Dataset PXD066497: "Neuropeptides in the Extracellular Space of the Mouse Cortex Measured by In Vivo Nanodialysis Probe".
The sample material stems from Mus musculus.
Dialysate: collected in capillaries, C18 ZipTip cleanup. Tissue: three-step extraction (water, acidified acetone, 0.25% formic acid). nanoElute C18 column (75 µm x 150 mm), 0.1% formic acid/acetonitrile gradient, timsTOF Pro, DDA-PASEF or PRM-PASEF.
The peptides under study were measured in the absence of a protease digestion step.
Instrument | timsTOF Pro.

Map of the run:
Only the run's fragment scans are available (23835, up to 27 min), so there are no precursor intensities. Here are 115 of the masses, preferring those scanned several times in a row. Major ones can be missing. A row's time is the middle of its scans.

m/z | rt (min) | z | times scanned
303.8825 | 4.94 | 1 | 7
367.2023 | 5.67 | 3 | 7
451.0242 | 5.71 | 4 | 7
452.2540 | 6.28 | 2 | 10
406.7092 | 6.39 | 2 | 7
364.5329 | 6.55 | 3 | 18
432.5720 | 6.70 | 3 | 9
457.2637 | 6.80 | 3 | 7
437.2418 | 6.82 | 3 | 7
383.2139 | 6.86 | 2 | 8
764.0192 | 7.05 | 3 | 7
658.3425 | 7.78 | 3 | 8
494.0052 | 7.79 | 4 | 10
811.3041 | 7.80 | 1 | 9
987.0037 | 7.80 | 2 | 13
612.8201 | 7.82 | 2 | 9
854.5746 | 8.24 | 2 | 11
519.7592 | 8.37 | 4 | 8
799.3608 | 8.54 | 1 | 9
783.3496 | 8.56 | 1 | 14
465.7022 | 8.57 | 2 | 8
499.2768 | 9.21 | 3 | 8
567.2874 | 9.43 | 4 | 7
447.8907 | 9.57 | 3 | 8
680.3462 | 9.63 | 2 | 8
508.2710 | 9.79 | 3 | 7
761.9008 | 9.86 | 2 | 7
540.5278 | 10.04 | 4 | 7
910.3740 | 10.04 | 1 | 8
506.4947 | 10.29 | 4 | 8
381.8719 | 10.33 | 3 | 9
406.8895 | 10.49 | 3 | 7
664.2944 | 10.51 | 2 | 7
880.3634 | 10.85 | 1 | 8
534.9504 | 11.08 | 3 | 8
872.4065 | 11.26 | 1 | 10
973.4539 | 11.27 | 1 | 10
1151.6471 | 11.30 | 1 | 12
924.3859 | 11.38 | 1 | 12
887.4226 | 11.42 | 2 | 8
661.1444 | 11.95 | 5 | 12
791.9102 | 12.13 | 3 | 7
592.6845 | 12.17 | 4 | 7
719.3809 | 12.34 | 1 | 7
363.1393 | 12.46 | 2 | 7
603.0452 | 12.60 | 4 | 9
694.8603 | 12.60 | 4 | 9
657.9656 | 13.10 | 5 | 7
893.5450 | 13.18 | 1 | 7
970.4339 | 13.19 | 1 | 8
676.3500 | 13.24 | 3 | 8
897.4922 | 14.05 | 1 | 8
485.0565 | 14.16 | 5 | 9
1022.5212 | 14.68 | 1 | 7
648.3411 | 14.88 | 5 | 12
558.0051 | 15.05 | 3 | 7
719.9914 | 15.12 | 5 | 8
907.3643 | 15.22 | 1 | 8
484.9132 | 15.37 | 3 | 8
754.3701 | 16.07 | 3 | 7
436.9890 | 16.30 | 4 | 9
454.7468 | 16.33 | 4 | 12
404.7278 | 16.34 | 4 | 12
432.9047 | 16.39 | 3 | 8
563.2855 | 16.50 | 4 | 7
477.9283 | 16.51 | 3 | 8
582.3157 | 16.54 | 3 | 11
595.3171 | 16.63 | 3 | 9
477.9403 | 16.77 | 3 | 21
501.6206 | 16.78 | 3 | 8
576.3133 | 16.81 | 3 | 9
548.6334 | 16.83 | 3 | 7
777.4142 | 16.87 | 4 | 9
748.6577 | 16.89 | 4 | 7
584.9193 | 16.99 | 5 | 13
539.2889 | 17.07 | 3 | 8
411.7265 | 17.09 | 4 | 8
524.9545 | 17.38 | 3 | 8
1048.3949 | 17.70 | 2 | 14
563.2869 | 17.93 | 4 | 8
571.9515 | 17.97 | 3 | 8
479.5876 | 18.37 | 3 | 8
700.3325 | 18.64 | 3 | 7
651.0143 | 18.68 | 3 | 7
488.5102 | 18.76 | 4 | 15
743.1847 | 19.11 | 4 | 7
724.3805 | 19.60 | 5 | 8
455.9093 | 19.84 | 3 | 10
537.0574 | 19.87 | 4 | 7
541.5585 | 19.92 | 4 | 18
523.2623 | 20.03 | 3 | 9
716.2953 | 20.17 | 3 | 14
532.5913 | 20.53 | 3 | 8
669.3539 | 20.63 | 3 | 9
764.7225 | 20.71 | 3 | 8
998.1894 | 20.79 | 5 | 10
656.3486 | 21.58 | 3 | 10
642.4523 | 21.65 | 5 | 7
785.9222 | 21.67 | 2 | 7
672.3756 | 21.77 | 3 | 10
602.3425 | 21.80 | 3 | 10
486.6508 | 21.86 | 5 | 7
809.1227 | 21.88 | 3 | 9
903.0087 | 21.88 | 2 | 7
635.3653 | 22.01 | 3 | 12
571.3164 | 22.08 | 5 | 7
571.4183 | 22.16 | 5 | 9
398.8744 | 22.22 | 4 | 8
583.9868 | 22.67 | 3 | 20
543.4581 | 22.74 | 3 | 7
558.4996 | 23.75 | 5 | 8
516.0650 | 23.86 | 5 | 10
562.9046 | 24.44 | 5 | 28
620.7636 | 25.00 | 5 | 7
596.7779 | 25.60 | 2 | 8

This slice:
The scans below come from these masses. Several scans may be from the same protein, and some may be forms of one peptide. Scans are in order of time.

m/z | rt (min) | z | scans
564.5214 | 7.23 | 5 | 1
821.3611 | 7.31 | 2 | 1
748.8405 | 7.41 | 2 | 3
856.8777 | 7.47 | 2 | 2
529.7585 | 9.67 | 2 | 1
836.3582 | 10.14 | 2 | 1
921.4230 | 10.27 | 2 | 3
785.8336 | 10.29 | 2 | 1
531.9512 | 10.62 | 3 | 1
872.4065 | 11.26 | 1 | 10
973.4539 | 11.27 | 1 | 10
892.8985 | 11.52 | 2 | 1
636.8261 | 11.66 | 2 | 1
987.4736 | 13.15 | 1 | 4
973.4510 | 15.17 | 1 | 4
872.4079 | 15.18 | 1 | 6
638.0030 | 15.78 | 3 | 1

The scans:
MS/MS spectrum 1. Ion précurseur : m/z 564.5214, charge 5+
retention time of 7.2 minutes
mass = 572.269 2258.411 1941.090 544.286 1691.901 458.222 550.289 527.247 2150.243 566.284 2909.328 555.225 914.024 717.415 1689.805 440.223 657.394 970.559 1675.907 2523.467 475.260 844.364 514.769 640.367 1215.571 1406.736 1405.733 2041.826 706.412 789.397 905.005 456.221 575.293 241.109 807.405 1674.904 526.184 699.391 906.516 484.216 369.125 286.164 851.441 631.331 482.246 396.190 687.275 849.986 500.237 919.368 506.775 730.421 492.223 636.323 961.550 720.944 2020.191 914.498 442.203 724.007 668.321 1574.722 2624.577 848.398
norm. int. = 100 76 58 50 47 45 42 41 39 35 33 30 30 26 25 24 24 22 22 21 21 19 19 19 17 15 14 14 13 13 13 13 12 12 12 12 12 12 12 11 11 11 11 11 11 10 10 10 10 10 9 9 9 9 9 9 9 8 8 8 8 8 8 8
Annotated peaks: 720.944: y12(2+), 849.986: y14(2+) +EE, 914.024: y15(2+) +Q, 970.559: y16(2+) +I, 2150.243: y18 +PI, 717.415: y18(3+), 572.269: b5, 905.005: y15-H2O(2+), 961.550: y16-H2O(2+), 440.223: b4-H2O
Top hit: REATNPPIIQEEKPKKKKKAQEDL
Reliability: 90%

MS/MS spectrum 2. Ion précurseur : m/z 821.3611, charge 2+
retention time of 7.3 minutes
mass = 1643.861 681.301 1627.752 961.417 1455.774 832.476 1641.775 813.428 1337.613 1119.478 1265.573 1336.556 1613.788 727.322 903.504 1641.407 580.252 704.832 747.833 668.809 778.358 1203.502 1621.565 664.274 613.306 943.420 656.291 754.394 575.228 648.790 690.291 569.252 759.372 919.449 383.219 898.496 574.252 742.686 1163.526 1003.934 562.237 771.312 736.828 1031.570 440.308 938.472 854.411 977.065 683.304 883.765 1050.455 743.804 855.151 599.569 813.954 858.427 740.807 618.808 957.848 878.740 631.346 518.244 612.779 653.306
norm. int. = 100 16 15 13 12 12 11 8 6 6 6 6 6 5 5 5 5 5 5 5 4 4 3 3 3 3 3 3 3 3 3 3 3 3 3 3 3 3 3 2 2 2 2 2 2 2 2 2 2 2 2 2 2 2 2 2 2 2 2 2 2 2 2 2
Annotated peaks: 961.417: y11, 580.252: b5, 681.301: b6 +T, 778.358: b7 +P, 1050.455: b10 +SGQ, 569.252: b11(2+) +S, 1265.573: b13 +GA, 668.809: b14(2+) +A, 747.833: b16(2+) +AS, 574.252: y7-H2O, 943.420: y11-H2O, 562.237: b5-H2O, 664.274: b6-NH3, 1119.478: b11-H2O, 653.306: a6
Top hit: CQGKYTPSGQSGAAASE
Reliability: 99%

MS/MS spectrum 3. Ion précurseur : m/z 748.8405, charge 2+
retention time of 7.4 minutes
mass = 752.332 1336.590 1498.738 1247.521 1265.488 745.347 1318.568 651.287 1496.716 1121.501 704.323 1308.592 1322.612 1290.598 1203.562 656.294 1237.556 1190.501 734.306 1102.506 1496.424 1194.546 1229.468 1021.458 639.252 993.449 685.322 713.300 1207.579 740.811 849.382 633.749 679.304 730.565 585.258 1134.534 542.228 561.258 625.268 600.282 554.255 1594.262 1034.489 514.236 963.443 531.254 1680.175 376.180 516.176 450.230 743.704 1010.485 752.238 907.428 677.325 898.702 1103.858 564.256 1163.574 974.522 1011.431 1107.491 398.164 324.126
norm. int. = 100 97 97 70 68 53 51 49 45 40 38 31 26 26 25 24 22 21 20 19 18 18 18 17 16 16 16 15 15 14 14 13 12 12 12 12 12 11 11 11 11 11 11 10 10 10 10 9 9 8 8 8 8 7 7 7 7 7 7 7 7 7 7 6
Annotated peaks: 376.180: y5, 561.258: y7 +GQ, 745.347: y9 +PS, 1194.546: y13, 1322.612: y14 +Q, 651.287: b6, 752.332: b7 +T, 849.382: b8 +P, 993.449: b10 +SG, 1121.501: b11 +Q, 1336.590: b14 +SGA, 704.323: b15(2+) +A, 1190.501: b12-H2O, 1247.521: b13-H2O, 1318.568: b14-H2O, 1308.592: a14, 450.230: internal-GKYT
Top hit: ACQGKYTPSGQSGAAA
Reliability: 99%

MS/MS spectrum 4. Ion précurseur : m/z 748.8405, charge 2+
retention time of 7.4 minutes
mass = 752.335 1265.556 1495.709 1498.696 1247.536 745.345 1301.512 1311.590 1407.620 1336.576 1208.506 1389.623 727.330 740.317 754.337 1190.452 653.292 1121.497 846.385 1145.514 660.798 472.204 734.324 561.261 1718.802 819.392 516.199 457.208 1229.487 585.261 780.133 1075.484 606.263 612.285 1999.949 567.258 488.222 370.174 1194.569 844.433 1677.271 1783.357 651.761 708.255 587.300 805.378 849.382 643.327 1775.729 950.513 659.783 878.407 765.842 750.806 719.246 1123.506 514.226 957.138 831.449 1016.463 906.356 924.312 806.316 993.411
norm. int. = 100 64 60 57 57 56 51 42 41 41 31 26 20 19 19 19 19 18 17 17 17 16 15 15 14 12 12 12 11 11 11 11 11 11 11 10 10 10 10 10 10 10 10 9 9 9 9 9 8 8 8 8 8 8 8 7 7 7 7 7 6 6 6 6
The same precursor as scan 3 and at about the same time. The peaks in common include scan 3's b7, b8, b11, b14, y7, y9 and y13.
Annotated peaks: 561.261: y7, 745.345: y9 +PS, 846.385: y10 +T, 1194.569: y13 +GKY, 488.222: b5, 752.335: b7 +YT, 849.382: b8 +P, 1121.497: b11 +SGQ, 1208.506: b12 +S, 1265.556: b13 +G, 1336.576: b14 +A, 1407.620: b15 +A, 727.330: y9-H2O, 653.292: y14-NH3(2+), 734.324: b7-H2O, 1247.536: b13-H2O, 659.783: b14-H2O(2+), 1389.623: b15-H2O, 740.317: p-NH3(2+), 514.226: internal-PSGQSG
Top hit: ACQGKYTPSGQSGAAA
Reliability: 99%

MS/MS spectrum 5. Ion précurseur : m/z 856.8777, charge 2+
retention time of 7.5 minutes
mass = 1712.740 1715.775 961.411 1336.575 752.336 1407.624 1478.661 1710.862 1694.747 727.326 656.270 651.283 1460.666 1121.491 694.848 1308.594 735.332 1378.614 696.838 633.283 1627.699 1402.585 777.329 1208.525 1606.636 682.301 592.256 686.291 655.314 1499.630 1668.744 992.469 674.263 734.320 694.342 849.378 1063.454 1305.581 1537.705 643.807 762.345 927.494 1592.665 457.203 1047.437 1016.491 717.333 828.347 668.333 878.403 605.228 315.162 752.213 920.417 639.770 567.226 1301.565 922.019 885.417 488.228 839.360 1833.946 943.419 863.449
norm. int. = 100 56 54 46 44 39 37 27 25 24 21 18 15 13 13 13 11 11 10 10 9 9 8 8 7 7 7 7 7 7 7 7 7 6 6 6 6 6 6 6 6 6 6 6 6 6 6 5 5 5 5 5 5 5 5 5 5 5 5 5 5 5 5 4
Relative to scan 2, the neutral mass is about 71.03 Da heavier. The peaks in common include that scan's y11. Moved by the same mass: that scan's b5 to 651.283 (b6 here), b6 to 752.336 (b7 here), b7 to 849.378 (b8 here), b10 to 1121.491 (b11 here).
Annotated peaks: 592.256: y7, 777.329: y9 +GQ, 961.411: y11 +PS, 488.228: b5, 651.283: b6 +Y, 752.336: b7 +T, 849.378: b8 +P, 1121.491: b11 +SGQ, 1208.525: b12 +S, 633.283: b13(2+) +G, 1336.575: b14 +A, 1407.624: b15 +A, 1478.661: b16 +A, 943.419: y11-H2O, 734.320: b7-H2O, 1460.666: b16-H2O, 1308.594: a14, 1712.740: p, 457.203: internal-PSGQS
Top hit: ACQGKYTPSGQSGAAASE
Reliability: 99%

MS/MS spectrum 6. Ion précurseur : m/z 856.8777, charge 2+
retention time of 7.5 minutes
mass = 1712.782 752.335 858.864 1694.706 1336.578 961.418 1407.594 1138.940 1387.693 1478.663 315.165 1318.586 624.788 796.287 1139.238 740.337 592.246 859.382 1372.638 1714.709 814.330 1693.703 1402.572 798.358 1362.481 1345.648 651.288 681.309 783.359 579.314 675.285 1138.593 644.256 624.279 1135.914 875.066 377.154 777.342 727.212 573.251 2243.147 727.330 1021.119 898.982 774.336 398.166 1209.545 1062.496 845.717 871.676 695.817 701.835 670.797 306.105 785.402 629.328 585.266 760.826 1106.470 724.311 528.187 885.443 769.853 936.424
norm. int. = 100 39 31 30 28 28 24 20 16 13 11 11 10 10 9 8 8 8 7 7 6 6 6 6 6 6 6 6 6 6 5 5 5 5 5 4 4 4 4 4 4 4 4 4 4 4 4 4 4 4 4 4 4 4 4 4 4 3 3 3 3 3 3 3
The same precursor as scan 5 and at about the same time. The peaks in common include scan 5's b6, b7, b14, b16, y7, y9 and y11.
Annotated peaks: 592.246: y7, 777.342: y9 +GQ, 961.418: y11 +PS, 769.853: y16(2+), 651.288: b6, 752.335: b7 +T, 936.424: b9 +PS, 1336.578: b14, 1478.663: b16 +AA, 783.359: b17(2+) +S, 624.279: b13-H2O(2+), 1318.586: b14-H2O, 774.336: b17-H2O(2+)
Top hit: ACQGKYTPSGQSGAAASE
Reliability: 90%

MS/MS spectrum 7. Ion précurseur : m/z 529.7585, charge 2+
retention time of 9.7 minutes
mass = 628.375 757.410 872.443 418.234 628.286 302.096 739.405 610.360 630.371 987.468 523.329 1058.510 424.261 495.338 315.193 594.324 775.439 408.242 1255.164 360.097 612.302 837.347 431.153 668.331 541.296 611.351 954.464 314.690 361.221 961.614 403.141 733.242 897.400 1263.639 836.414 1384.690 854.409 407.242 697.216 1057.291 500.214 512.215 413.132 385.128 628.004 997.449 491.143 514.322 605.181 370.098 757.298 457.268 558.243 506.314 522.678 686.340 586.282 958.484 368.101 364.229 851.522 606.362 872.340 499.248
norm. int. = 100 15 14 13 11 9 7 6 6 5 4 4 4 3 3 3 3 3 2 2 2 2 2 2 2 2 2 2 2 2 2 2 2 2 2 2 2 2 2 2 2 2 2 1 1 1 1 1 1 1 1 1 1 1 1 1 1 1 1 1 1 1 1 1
Annotated peaks: 361.221: y3 +RVS, 418.234: y4 +G, 628.375: y6 +PL, 314.690: y6(2+), 757.410: y7 +E, 872.443: y8 +D, 987.468: y9 +D, 302.096: b3 +ADD, 610.360: y6-H2O, 611.351: y6-NH3, 739.405: y7-H2O, 413.132: b4-H2O, 1058.510: p, 424.261: internal-PLGR, 523.329: internal-PLGRV
Top hit: ADDEPLGRVS
Reliability: 99%

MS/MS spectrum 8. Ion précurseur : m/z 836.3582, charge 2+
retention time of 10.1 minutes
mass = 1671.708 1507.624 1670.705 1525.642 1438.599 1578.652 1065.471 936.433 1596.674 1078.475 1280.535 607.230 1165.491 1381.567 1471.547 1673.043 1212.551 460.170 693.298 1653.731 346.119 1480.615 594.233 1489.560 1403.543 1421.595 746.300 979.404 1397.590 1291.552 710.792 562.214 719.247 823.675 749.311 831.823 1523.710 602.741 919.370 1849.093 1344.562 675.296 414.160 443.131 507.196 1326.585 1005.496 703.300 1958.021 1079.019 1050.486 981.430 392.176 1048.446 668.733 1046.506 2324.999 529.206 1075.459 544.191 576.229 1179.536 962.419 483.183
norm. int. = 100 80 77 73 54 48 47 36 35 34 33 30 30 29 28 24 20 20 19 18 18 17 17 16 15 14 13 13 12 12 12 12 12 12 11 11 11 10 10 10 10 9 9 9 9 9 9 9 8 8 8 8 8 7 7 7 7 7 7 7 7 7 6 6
Annotated peaks: 392.176: y5, 507.196: y6 +D, 594.233: y7 +S, 693.298: y8 +V, 936.433: y10 +SR, 1065.471: y11 +E, 1212.551: y12 +F, 1326.585: y13 +N, 346.119: b3 +TDE, 460.170: b4 +N, 607.230: b5 +F, 979.404: b8 +ESR, 1078.475: b9 +V, 1165.491: b10 +S, 1280.535: b11 +D, 1381.567: b12 +T, 1438.599: b13 +G, 1525.642: b14 +S, 1596.674: b15 +A, 576.229: y7-H2O, 675.296: y8-H2O, 1048.446: y11-NH3, 443.131: b4-NH3, 719.247: b6-NH3, 1421.595: b13-NH3, 710.792: b13-H2O(2+), 1507.624: b14-H2O, 1578.652: b15-H2O, 1050.486: a9, 1671.708: p
Top hit: TDENFESRVSDTGSAG
Reliability: 99%

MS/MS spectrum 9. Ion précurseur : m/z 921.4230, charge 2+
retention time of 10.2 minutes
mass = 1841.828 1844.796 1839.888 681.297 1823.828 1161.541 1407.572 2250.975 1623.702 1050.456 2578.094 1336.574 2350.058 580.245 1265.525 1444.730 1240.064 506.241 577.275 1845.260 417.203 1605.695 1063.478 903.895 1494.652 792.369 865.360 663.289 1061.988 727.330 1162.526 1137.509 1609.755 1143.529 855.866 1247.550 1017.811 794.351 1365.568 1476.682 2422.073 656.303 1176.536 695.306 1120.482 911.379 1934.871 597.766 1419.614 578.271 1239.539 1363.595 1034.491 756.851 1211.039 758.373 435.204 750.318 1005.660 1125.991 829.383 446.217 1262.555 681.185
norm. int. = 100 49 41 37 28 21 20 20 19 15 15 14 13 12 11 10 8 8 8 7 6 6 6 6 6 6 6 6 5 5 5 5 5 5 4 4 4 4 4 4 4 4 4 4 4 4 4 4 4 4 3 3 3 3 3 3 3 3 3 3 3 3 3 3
Relative to scan 2, the neutral mass is about 200.12 Da heavier. Recurring here: scan 2's b5, b6 and b10. Shifted by that mass: scan 2's y11 to 1161.541 (y13 here).
Annotated peaks: 435.204: y4, 506.241: y5 +A, 577.275: y6 +A, 792.369: y9 +SGA, 1161.541: y13, 1262.555: y14 +T, 580.245: b5, 681.297: b6 +T, 1050.456: b10, 1137.509: b11 +S, 597.766: b12(2+) +G, 1265.525: b13 +A, 1336.574: b14 +A, 1494.652: b16 +AS, 1623.702: b17 +E, 855.866: b18(2+) +S, 417.203: y4-H2O, 1143.529: y13-H2O, 663.289: b6-H2O, 1120.482: b11-NH3, 1247.550: b13-H2O, 695.306: b15-H2O(2+), 1605.695: b17-H2O, 1841.828: p
Top hit: CQGKYTPSGQSGAAASESL
Reliability: 99%

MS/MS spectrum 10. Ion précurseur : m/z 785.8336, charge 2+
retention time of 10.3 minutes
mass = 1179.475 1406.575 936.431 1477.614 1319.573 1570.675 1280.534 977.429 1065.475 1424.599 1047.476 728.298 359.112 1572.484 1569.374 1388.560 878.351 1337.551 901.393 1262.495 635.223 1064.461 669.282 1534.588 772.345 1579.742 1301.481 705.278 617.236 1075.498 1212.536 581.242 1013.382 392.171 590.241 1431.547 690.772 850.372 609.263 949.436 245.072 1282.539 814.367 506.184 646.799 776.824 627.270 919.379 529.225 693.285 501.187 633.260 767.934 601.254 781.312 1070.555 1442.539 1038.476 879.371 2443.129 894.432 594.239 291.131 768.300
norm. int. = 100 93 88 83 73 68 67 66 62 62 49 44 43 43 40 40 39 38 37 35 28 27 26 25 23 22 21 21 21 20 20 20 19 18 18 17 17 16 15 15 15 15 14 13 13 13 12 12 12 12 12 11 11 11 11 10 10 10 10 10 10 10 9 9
Compared with scan 8, this peptide measures about 101.05 Da lighter. Shared peaks include scan 8's y5, y7, y10, y11 and y12. Moved by the same mass: that scan's b3 to 245.072 (b2 here), b4 to 359.112 (b3 here), b5 to 506.184 (b4 here), b8 to 878.351 (b7 here), b9 to 977.429 (b8 here).
Annotated peaks: 291.131: y4, 392.171: y5 +T, 594.239: y7 +SD, 936.431: y10 +SRV, 1065.475: y11 +E, 1212.536: y12 +F, 245.072: b2 +DE, 359.112: b3 +N, 506.184: b4 +F, 635.223: b5 +E, 878.351: b7 +SR, 977.429: b8 +V, 1064.461: b9 +S, 1179.475: b10 +D, 590.241: b10(2+), 1280.534: b11 +T, 1337.551: b12 +G, 669.282: b12(2+), 1424.599: b13 +S, 1047.476: y11-H2O, 581.242: b10-H2O(2+), 1262.495: b11-H2O, 1319.573: b12-H2O, 1406.575: b13-H2O, 1477.614: b14-H2O, 949.436: a8, 776.824: p-H2O(2+)
Top hit: DENFESRVSDTGSAG
Reliability: 99%

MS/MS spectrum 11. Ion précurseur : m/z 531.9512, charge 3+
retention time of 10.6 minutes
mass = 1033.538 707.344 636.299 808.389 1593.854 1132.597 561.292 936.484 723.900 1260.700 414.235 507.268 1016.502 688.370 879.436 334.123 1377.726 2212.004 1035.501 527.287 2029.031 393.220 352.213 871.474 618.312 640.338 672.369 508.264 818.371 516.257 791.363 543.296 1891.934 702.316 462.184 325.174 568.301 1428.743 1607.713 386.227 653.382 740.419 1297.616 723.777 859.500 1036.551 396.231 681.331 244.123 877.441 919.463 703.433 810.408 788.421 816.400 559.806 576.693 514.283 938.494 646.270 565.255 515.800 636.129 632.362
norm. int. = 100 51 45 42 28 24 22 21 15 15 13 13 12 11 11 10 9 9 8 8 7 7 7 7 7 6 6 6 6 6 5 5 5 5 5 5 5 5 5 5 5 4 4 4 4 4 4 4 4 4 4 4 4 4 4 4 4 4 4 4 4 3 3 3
Annotated peaks: 393.220: y3 +FRA, 507.268: y4 +N, 636.299: y5 +E, 707.344: y6 +A, 808.389: y7 +T, 936.484: y8 +K, 1033.538: y9 +P, 1132.597: y10 +V, 1260.700: y11 +K, 688.370: y12(2+) +D, 723.900: y13(2+) +A, 561.292: b5, 791.363: y7-NH3, 919.463: y8-NH3, 1016.502: y9-NH3, 508.264: y9-H2O(2+), 1428.743: y13-H2O, 543.296: b5-H2O, 640.338: b6-H2O, 414.235: internal-ADKV
Top hit: FADKVPKTAENFRA
Reliability: 99%

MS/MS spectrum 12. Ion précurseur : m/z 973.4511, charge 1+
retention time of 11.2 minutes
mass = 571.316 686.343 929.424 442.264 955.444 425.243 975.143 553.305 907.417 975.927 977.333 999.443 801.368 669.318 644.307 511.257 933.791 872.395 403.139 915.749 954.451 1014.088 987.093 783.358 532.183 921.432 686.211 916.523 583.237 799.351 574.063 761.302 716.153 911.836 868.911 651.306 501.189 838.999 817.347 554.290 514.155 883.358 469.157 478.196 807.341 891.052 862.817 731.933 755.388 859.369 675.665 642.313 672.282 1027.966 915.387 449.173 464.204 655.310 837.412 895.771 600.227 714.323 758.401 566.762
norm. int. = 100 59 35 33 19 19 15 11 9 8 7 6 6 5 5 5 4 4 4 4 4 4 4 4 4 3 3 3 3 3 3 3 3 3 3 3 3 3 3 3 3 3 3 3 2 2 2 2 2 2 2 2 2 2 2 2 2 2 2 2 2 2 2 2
Annotated peaks: 571.316: y5, 686.343: y6 +D, 801.368: y7 +D, 872.395: y8 +A, 403.139: b4, 532.183: b5 +E, 799.351: b8 +PLG, 425.243: y4-NH3, 553.305: y5-H2O, 554.290: y5-NH3, 669.318: y6-NH3, 783.358: y7-H2O, 955.444: p-H2O
Top hit: TADDEPLGR
Reliability: 95%

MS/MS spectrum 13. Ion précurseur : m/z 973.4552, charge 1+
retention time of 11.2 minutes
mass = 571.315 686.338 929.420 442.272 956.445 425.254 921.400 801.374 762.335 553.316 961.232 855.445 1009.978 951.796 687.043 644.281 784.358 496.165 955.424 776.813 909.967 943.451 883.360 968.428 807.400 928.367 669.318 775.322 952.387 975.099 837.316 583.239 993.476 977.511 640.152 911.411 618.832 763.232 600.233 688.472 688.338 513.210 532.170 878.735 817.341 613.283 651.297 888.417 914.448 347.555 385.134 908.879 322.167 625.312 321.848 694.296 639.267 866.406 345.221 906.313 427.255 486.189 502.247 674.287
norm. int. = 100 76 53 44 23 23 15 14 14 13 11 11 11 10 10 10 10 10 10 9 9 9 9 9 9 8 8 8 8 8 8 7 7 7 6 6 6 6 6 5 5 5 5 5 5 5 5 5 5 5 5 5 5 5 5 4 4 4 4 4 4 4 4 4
Same precursor as scan 12 and at about the same time. Shared peaks include that scan's y5, y6 and y7.
Annotated peaks: 345.221: y3 +LGR, 442.272: y4 +P, 571.315: y5 +E, 686.338: y6 +D, 801.374: y7 +D, 669.318: y6-NH3, 385.134: b4-H2O
Top hit: TADDEPLGR
Reliability: 95%

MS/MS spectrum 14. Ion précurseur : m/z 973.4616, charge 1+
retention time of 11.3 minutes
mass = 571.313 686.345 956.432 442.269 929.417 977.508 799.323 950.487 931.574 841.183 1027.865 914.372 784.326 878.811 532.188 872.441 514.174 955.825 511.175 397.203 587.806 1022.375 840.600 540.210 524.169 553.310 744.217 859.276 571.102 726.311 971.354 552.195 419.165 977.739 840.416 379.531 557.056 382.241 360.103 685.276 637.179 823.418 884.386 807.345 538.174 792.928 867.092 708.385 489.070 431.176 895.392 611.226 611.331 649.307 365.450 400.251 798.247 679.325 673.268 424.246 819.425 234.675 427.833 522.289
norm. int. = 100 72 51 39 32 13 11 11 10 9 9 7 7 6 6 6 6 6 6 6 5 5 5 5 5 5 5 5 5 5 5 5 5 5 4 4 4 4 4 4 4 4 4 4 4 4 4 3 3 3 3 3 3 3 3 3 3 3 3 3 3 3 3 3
Same precursor as scan 13 and at about the same time. Recurring here: that scan's y4, y5 and y6.
Annotated peaks: 442.269: y4, 571.313: y5 +E, 686.345: y6 +D, 532.188: b5, 553.310: y5-H2O, 514.174: b5-H2O, 611.226: b6-H2O, 956.432: p-NH3, 360.103: internal-DDE
Top hit: TADDEPLGR
Reliability: 80%

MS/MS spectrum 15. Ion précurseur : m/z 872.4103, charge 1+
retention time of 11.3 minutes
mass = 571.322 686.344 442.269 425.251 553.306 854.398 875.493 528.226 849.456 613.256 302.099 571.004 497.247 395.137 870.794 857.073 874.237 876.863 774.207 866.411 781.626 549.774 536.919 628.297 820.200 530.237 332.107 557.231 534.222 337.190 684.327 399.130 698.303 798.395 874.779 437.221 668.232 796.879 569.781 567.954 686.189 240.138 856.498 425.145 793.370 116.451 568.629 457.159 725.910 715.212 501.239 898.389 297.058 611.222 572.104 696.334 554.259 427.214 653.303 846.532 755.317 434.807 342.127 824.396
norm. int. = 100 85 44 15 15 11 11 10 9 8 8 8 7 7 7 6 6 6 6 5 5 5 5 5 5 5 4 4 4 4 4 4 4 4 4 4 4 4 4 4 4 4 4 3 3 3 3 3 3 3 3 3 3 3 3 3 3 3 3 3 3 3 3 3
Compared with scan 12, the neutral mass is about 101.04 Da lighter. Shared peaks include that scan's y5 and y6. Moved by the same mass: scan 12's b4 to 302.099 (b3 here), b8 to 698.303 (b7 here).
Annotated peaks: 442.269: y4, 571.322: y5 +E, 686.344: y6 +D, 302.099: b3 +ADD, 698.303: b7, 425.251: y4-NH3, 553.306: y5-H2O, 854.398: p-H2O, 457.159: internal-DDEP
Top hit: ADDEPLGR
Reliability: 95%

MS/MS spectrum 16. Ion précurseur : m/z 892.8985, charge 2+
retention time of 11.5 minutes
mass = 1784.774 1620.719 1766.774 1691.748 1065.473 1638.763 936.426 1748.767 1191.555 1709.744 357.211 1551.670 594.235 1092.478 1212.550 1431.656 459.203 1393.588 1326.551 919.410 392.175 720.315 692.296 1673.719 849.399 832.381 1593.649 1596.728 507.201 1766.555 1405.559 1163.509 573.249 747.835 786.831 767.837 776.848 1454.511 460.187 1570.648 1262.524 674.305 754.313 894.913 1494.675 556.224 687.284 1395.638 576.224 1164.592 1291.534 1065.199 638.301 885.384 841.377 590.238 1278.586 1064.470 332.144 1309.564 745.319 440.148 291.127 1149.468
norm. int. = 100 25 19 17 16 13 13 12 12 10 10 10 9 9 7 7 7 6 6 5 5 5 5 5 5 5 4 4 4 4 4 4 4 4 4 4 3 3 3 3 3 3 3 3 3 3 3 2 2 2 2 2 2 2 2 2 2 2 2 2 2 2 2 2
Relative to scan 8, this peptide measures about 113.08 Da heavier. Recurring here: that scan's y5, y6, y7, y10, y11 and y12. Moved by the same mass: scan 8's b3 to 459.203 (b4 here), b4 to 573.249 (b5 here), b5 to 720.315 (b6 here), b8 to 1092.478 (b9 here), b9 to 1191.555 (b10 here).
Annotated peaks: 291.127: y4, 392.175: y5 +T, 507.201: y6 +D, 594.235: y7 +S, 849.399: y9 +RV, 936.426: y10 +S, 1065.473: y11 +E, 1212.550: y12 +F, 1570.648: y15 +DEN, 459.203: b4, 573.249: b5 +N, 720.315: b6 +F, 1092.478: b9 +ESR, 1191.555: b10 +V, 1278.586: b11 +S, 1494.675: b13 +DT, 747.835: b13(2+), 1551.670: b14 +G, 1709.744: b16 +SA, 576.224: y7-H2O, 832.381: y9-NH3, 919.410: y10-NH3, 1309.564: y13-NH3, 556.224: b5-NH3, 767.837: b14-NH3(2+), 1620.719: b15-H2O, 1691.748: b16-H2O, 1784.774: p
Top hit: LTDENFESRVSDTGSAG
Reliability: 99%

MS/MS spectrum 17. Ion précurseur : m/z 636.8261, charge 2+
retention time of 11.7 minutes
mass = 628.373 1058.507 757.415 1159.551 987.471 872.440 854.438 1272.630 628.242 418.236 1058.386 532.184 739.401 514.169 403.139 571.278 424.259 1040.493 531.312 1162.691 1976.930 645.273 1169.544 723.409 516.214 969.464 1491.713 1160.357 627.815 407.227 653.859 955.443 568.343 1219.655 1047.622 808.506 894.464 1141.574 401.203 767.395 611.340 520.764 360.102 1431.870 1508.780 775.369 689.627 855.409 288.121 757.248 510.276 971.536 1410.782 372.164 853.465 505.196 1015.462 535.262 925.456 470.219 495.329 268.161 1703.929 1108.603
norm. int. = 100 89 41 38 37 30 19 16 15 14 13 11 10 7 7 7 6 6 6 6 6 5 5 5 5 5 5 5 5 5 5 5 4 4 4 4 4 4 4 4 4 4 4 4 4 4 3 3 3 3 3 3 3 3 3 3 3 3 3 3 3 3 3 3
Compared with scan 7, this peptide measures about 214.14 Da heavier. Shared peaks include that scan's y4, y6, y7, y8 and y9.
Annotated peaks: 418.236: y4, 628.373: y6 +PL, 757.415: y7 +E, 872.440: y8 +D, 987.471: y9 +D, 1058.507: y10 +A, 1159.551: y11 +T, 401.203: b4, 645.273: b6 +DE, 855.409: b8 +PL, 611.340: y6-NH3, 739.401: y7-H2O, 854.438: y8-H2O, 969.464: y9-H2O, 1040.493: y10-H2O, 571.278: y11-H2O(2+), 268.161: b3-H2O, 627.815: p-H2O(2+), 1272.630: p, 360.102: internal-DDE
Top hit: ITADDEPLGRVS
Reliability: 99%

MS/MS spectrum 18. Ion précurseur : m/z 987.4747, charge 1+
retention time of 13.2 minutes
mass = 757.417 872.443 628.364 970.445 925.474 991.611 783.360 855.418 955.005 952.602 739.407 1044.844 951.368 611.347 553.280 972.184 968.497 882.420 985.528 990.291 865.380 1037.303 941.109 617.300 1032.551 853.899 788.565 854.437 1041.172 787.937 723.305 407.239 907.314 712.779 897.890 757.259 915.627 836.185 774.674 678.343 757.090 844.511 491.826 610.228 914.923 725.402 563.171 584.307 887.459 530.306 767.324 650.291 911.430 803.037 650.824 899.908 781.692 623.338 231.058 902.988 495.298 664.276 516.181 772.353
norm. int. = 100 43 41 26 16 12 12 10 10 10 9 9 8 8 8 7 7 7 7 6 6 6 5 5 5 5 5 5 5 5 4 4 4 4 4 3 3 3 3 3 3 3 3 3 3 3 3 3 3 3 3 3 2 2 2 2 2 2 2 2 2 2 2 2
Against scan 7, the neutral mass is about 71.04 Da lighter. Shared peaks include scan 7's y7 and y8. Shifted by that mass: that scan's b3 to 231.058 (b2 here).
Annotated peaks: 757.417: y7, 872.443: y8 +D, 231.058: b2 +DD, 783.360: b7, 882.420: b8 +V, 611.347: y6-NH3, 739.407: y7-H2O, 854.437: y8-H2O, 855.418: y8-NH3, 970.445: p-NH3
Top hit: DDEPLGRVS
Reliability: 98%

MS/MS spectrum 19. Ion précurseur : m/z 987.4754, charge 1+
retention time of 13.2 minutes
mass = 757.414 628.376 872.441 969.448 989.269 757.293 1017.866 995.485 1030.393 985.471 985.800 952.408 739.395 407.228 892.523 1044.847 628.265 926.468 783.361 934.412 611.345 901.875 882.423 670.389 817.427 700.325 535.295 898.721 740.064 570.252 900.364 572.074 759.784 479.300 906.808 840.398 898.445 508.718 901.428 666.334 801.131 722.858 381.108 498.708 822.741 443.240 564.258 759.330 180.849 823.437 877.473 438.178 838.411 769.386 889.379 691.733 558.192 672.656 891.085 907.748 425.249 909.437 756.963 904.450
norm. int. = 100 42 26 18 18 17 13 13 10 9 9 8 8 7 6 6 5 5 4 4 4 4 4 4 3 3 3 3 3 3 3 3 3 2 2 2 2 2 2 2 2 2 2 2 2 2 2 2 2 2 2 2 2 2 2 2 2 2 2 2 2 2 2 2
Same precursor as scan 18 and at about the same time. The peaks in common include scan 18's b7, b8, y7 and y8.
Annotated peaks: 628.376: y6, 757.414: y7 +E, 872.441: y8 +D, 783.361: b7, 882.423: b8 +V, 611.345: y6-NH3, 739.395: y7-H2O, 969.448: p-H2O
Top hit: DDEPLGRVS
Reliability: 98%

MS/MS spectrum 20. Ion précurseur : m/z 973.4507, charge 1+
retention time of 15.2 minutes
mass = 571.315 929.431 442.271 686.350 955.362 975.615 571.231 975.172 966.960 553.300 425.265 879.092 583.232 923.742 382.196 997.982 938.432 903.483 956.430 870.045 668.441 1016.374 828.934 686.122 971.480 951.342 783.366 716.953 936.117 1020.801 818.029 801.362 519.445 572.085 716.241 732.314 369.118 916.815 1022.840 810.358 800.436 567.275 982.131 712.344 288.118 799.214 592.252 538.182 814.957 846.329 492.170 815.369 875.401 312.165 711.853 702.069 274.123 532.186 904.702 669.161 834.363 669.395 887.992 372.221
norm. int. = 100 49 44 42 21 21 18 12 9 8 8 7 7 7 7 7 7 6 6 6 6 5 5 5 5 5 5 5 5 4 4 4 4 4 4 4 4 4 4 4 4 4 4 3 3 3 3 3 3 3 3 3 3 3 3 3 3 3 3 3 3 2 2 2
Same precursor as scan 12, but 4 min later. Shared peaks include scan 12's b5, y5, y6 and y7.
Annotated peaks: 442.271: y4, 571.315: y5 +E, 686.350: y6 +D, 801.362: y7 +D, 288.118: b3 +TAD, 532.186: b5 +DE, 553.300: y5-H2O, 783.366: y7-H2O, 956.430: p-NH3
Top hit: TADDEPLGR
Reliability: 85%

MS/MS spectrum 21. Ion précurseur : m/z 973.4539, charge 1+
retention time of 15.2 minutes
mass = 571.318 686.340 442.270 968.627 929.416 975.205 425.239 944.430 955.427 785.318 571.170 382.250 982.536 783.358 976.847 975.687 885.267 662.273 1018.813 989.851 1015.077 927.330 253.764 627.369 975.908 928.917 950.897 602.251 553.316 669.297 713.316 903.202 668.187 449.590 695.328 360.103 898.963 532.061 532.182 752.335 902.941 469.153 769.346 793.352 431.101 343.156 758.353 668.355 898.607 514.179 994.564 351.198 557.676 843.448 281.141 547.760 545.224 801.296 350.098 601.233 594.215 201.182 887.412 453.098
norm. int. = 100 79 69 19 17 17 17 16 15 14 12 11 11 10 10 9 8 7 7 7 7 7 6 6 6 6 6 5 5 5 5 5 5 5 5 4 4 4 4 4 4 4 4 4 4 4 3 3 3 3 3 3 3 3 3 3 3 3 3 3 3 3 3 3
The same precursor as scan 13, but 4 min later. Recurring here: scan 13's y4, y5 and y6.
Annotated peaks: 442.270: y4, 571.318: y5 +E, 686.340: y6 +D, 532.182: b5, 553.316: y5-H2O, 783.358: y7-H2O, 514.179: b5-H2O, 360.103: internal-DDE
Top hit: TADDEPLGR
Reliability: 80%

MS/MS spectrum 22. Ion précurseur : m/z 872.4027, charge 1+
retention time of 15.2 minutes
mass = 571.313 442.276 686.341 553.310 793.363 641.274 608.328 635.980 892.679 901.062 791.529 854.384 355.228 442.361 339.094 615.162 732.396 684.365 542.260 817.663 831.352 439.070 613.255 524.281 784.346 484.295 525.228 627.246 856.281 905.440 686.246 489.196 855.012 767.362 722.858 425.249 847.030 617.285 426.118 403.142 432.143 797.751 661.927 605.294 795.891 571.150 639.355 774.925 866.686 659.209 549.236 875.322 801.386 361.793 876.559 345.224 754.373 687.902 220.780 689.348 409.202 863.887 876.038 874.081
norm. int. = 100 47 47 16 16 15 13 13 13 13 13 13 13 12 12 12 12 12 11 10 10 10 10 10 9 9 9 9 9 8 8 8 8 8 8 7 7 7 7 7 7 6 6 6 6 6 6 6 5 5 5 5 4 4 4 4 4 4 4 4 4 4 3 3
Same precursor as scan 15, but 4 min later. Shared peaks include that scan's y4, y5 and y6.
Annotated peaks: 345.224: y3 +LGR, 442.276: y4 +P, 571.313: y5 +E, 686.341: y6 +D, 801.386: y7 +D, 641.274: b6, 425.249: y4-NH3, 553.310: y5-H2O, 784.346: y7-NH3, 854.384: p-H2O
Top hit: ADDEPLGR
Reliability: 99%

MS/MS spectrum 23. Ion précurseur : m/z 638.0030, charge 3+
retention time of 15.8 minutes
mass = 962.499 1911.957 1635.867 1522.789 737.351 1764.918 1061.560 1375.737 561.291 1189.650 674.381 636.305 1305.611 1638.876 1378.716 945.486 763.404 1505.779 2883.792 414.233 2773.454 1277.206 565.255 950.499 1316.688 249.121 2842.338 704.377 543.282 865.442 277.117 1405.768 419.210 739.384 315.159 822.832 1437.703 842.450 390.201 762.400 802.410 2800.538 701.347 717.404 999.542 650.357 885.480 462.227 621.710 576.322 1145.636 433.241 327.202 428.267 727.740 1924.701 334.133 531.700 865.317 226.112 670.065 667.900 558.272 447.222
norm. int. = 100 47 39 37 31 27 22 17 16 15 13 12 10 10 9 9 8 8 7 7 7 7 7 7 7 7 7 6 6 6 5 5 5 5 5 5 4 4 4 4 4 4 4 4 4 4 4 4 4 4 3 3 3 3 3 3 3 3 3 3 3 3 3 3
Annotated peaks: 636.305: y5, 737.351: y6 +T, 865.442: y7 +K, 962.499: y8 +P, 1061.560: y9 +V, 1189.650: y10 +K, 1375.737: y12 +AD, 1522.789: y13 +F, 1635.867: y14 +L, 1764.918: y15 +E, 277.117: b2 +FE, 390.201: b3 +L, 950.499: b8, 674.381: b12(2+), 419.210: y3-NH3, 945.486: y8-NH3, 1505.779: y13-NH3, 249.121: a2, 327.202: internal-PKT, 414.233: internal-ADKV, 447.222: internal-LFAD
Top hit: FELFADKVPKTAENFR
Reliability: 99%

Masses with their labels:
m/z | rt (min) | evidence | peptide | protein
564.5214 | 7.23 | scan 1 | REATNPPIIQEEKPKKKKKAQEDL | Pdia3
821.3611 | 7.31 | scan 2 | CQGKYTPSGQSGAAASE | Aldoa
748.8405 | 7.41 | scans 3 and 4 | ACQGKYTPSGQSGAAA | Aldoa
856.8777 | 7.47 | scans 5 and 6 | ACQGKYTPSGQSGAAASE | Aldoa
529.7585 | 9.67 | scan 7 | ADDEPLGRVS | Ppia
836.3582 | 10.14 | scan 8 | TDENFESRVSDTGSAG | Pdia3
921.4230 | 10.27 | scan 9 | CQGKYTPSGQSGAAASESL | Aldoa
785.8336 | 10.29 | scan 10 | DENFESRVSDTGSAG | Pdia3
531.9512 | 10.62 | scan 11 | FADKVPKTAENFRA | Ppia
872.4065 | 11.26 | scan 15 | ADDEPLGR | Ppia
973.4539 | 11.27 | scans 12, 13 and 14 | TADDEPLGR | Ppia
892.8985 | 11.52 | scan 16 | LTDENFESRVSDTGSAG | Pdia3
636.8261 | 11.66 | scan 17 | ITADDEPLGRVS | Ppia
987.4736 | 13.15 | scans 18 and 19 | DDEPLGRVS | Ppia
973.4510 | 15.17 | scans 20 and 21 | TADDEPLGR | Ppia
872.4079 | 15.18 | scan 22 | ADDEPLGR | Ppia
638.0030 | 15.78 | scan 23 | FELFADKVPKTAENFR | Ppia

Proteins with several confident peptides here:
- Scans 1, 8, 10 and 16: 4 peptides of Protein disulfide-isomerase A3 (Pdia3, P27773). These scans cover residues 30-46 and 482-505 of its 505 residues.
- Scans 2, 3, 4, 5, 6 and 9: 4 peptides of Fructose-bisphosphate aldolase A (Aldoa, P05064). These scans cover residues 338-357 of its 364 residues.
- Scans 7, 11, 12, 13, 15, 17, 18, 19, 20, 22 and 23: 7 peptides of Peptidyl-prolyl cis-trans isomerase A (Ppia, P17742). These scans cover residues 10-38 of its 164 residues. Scans 14 and 21 may belong here too.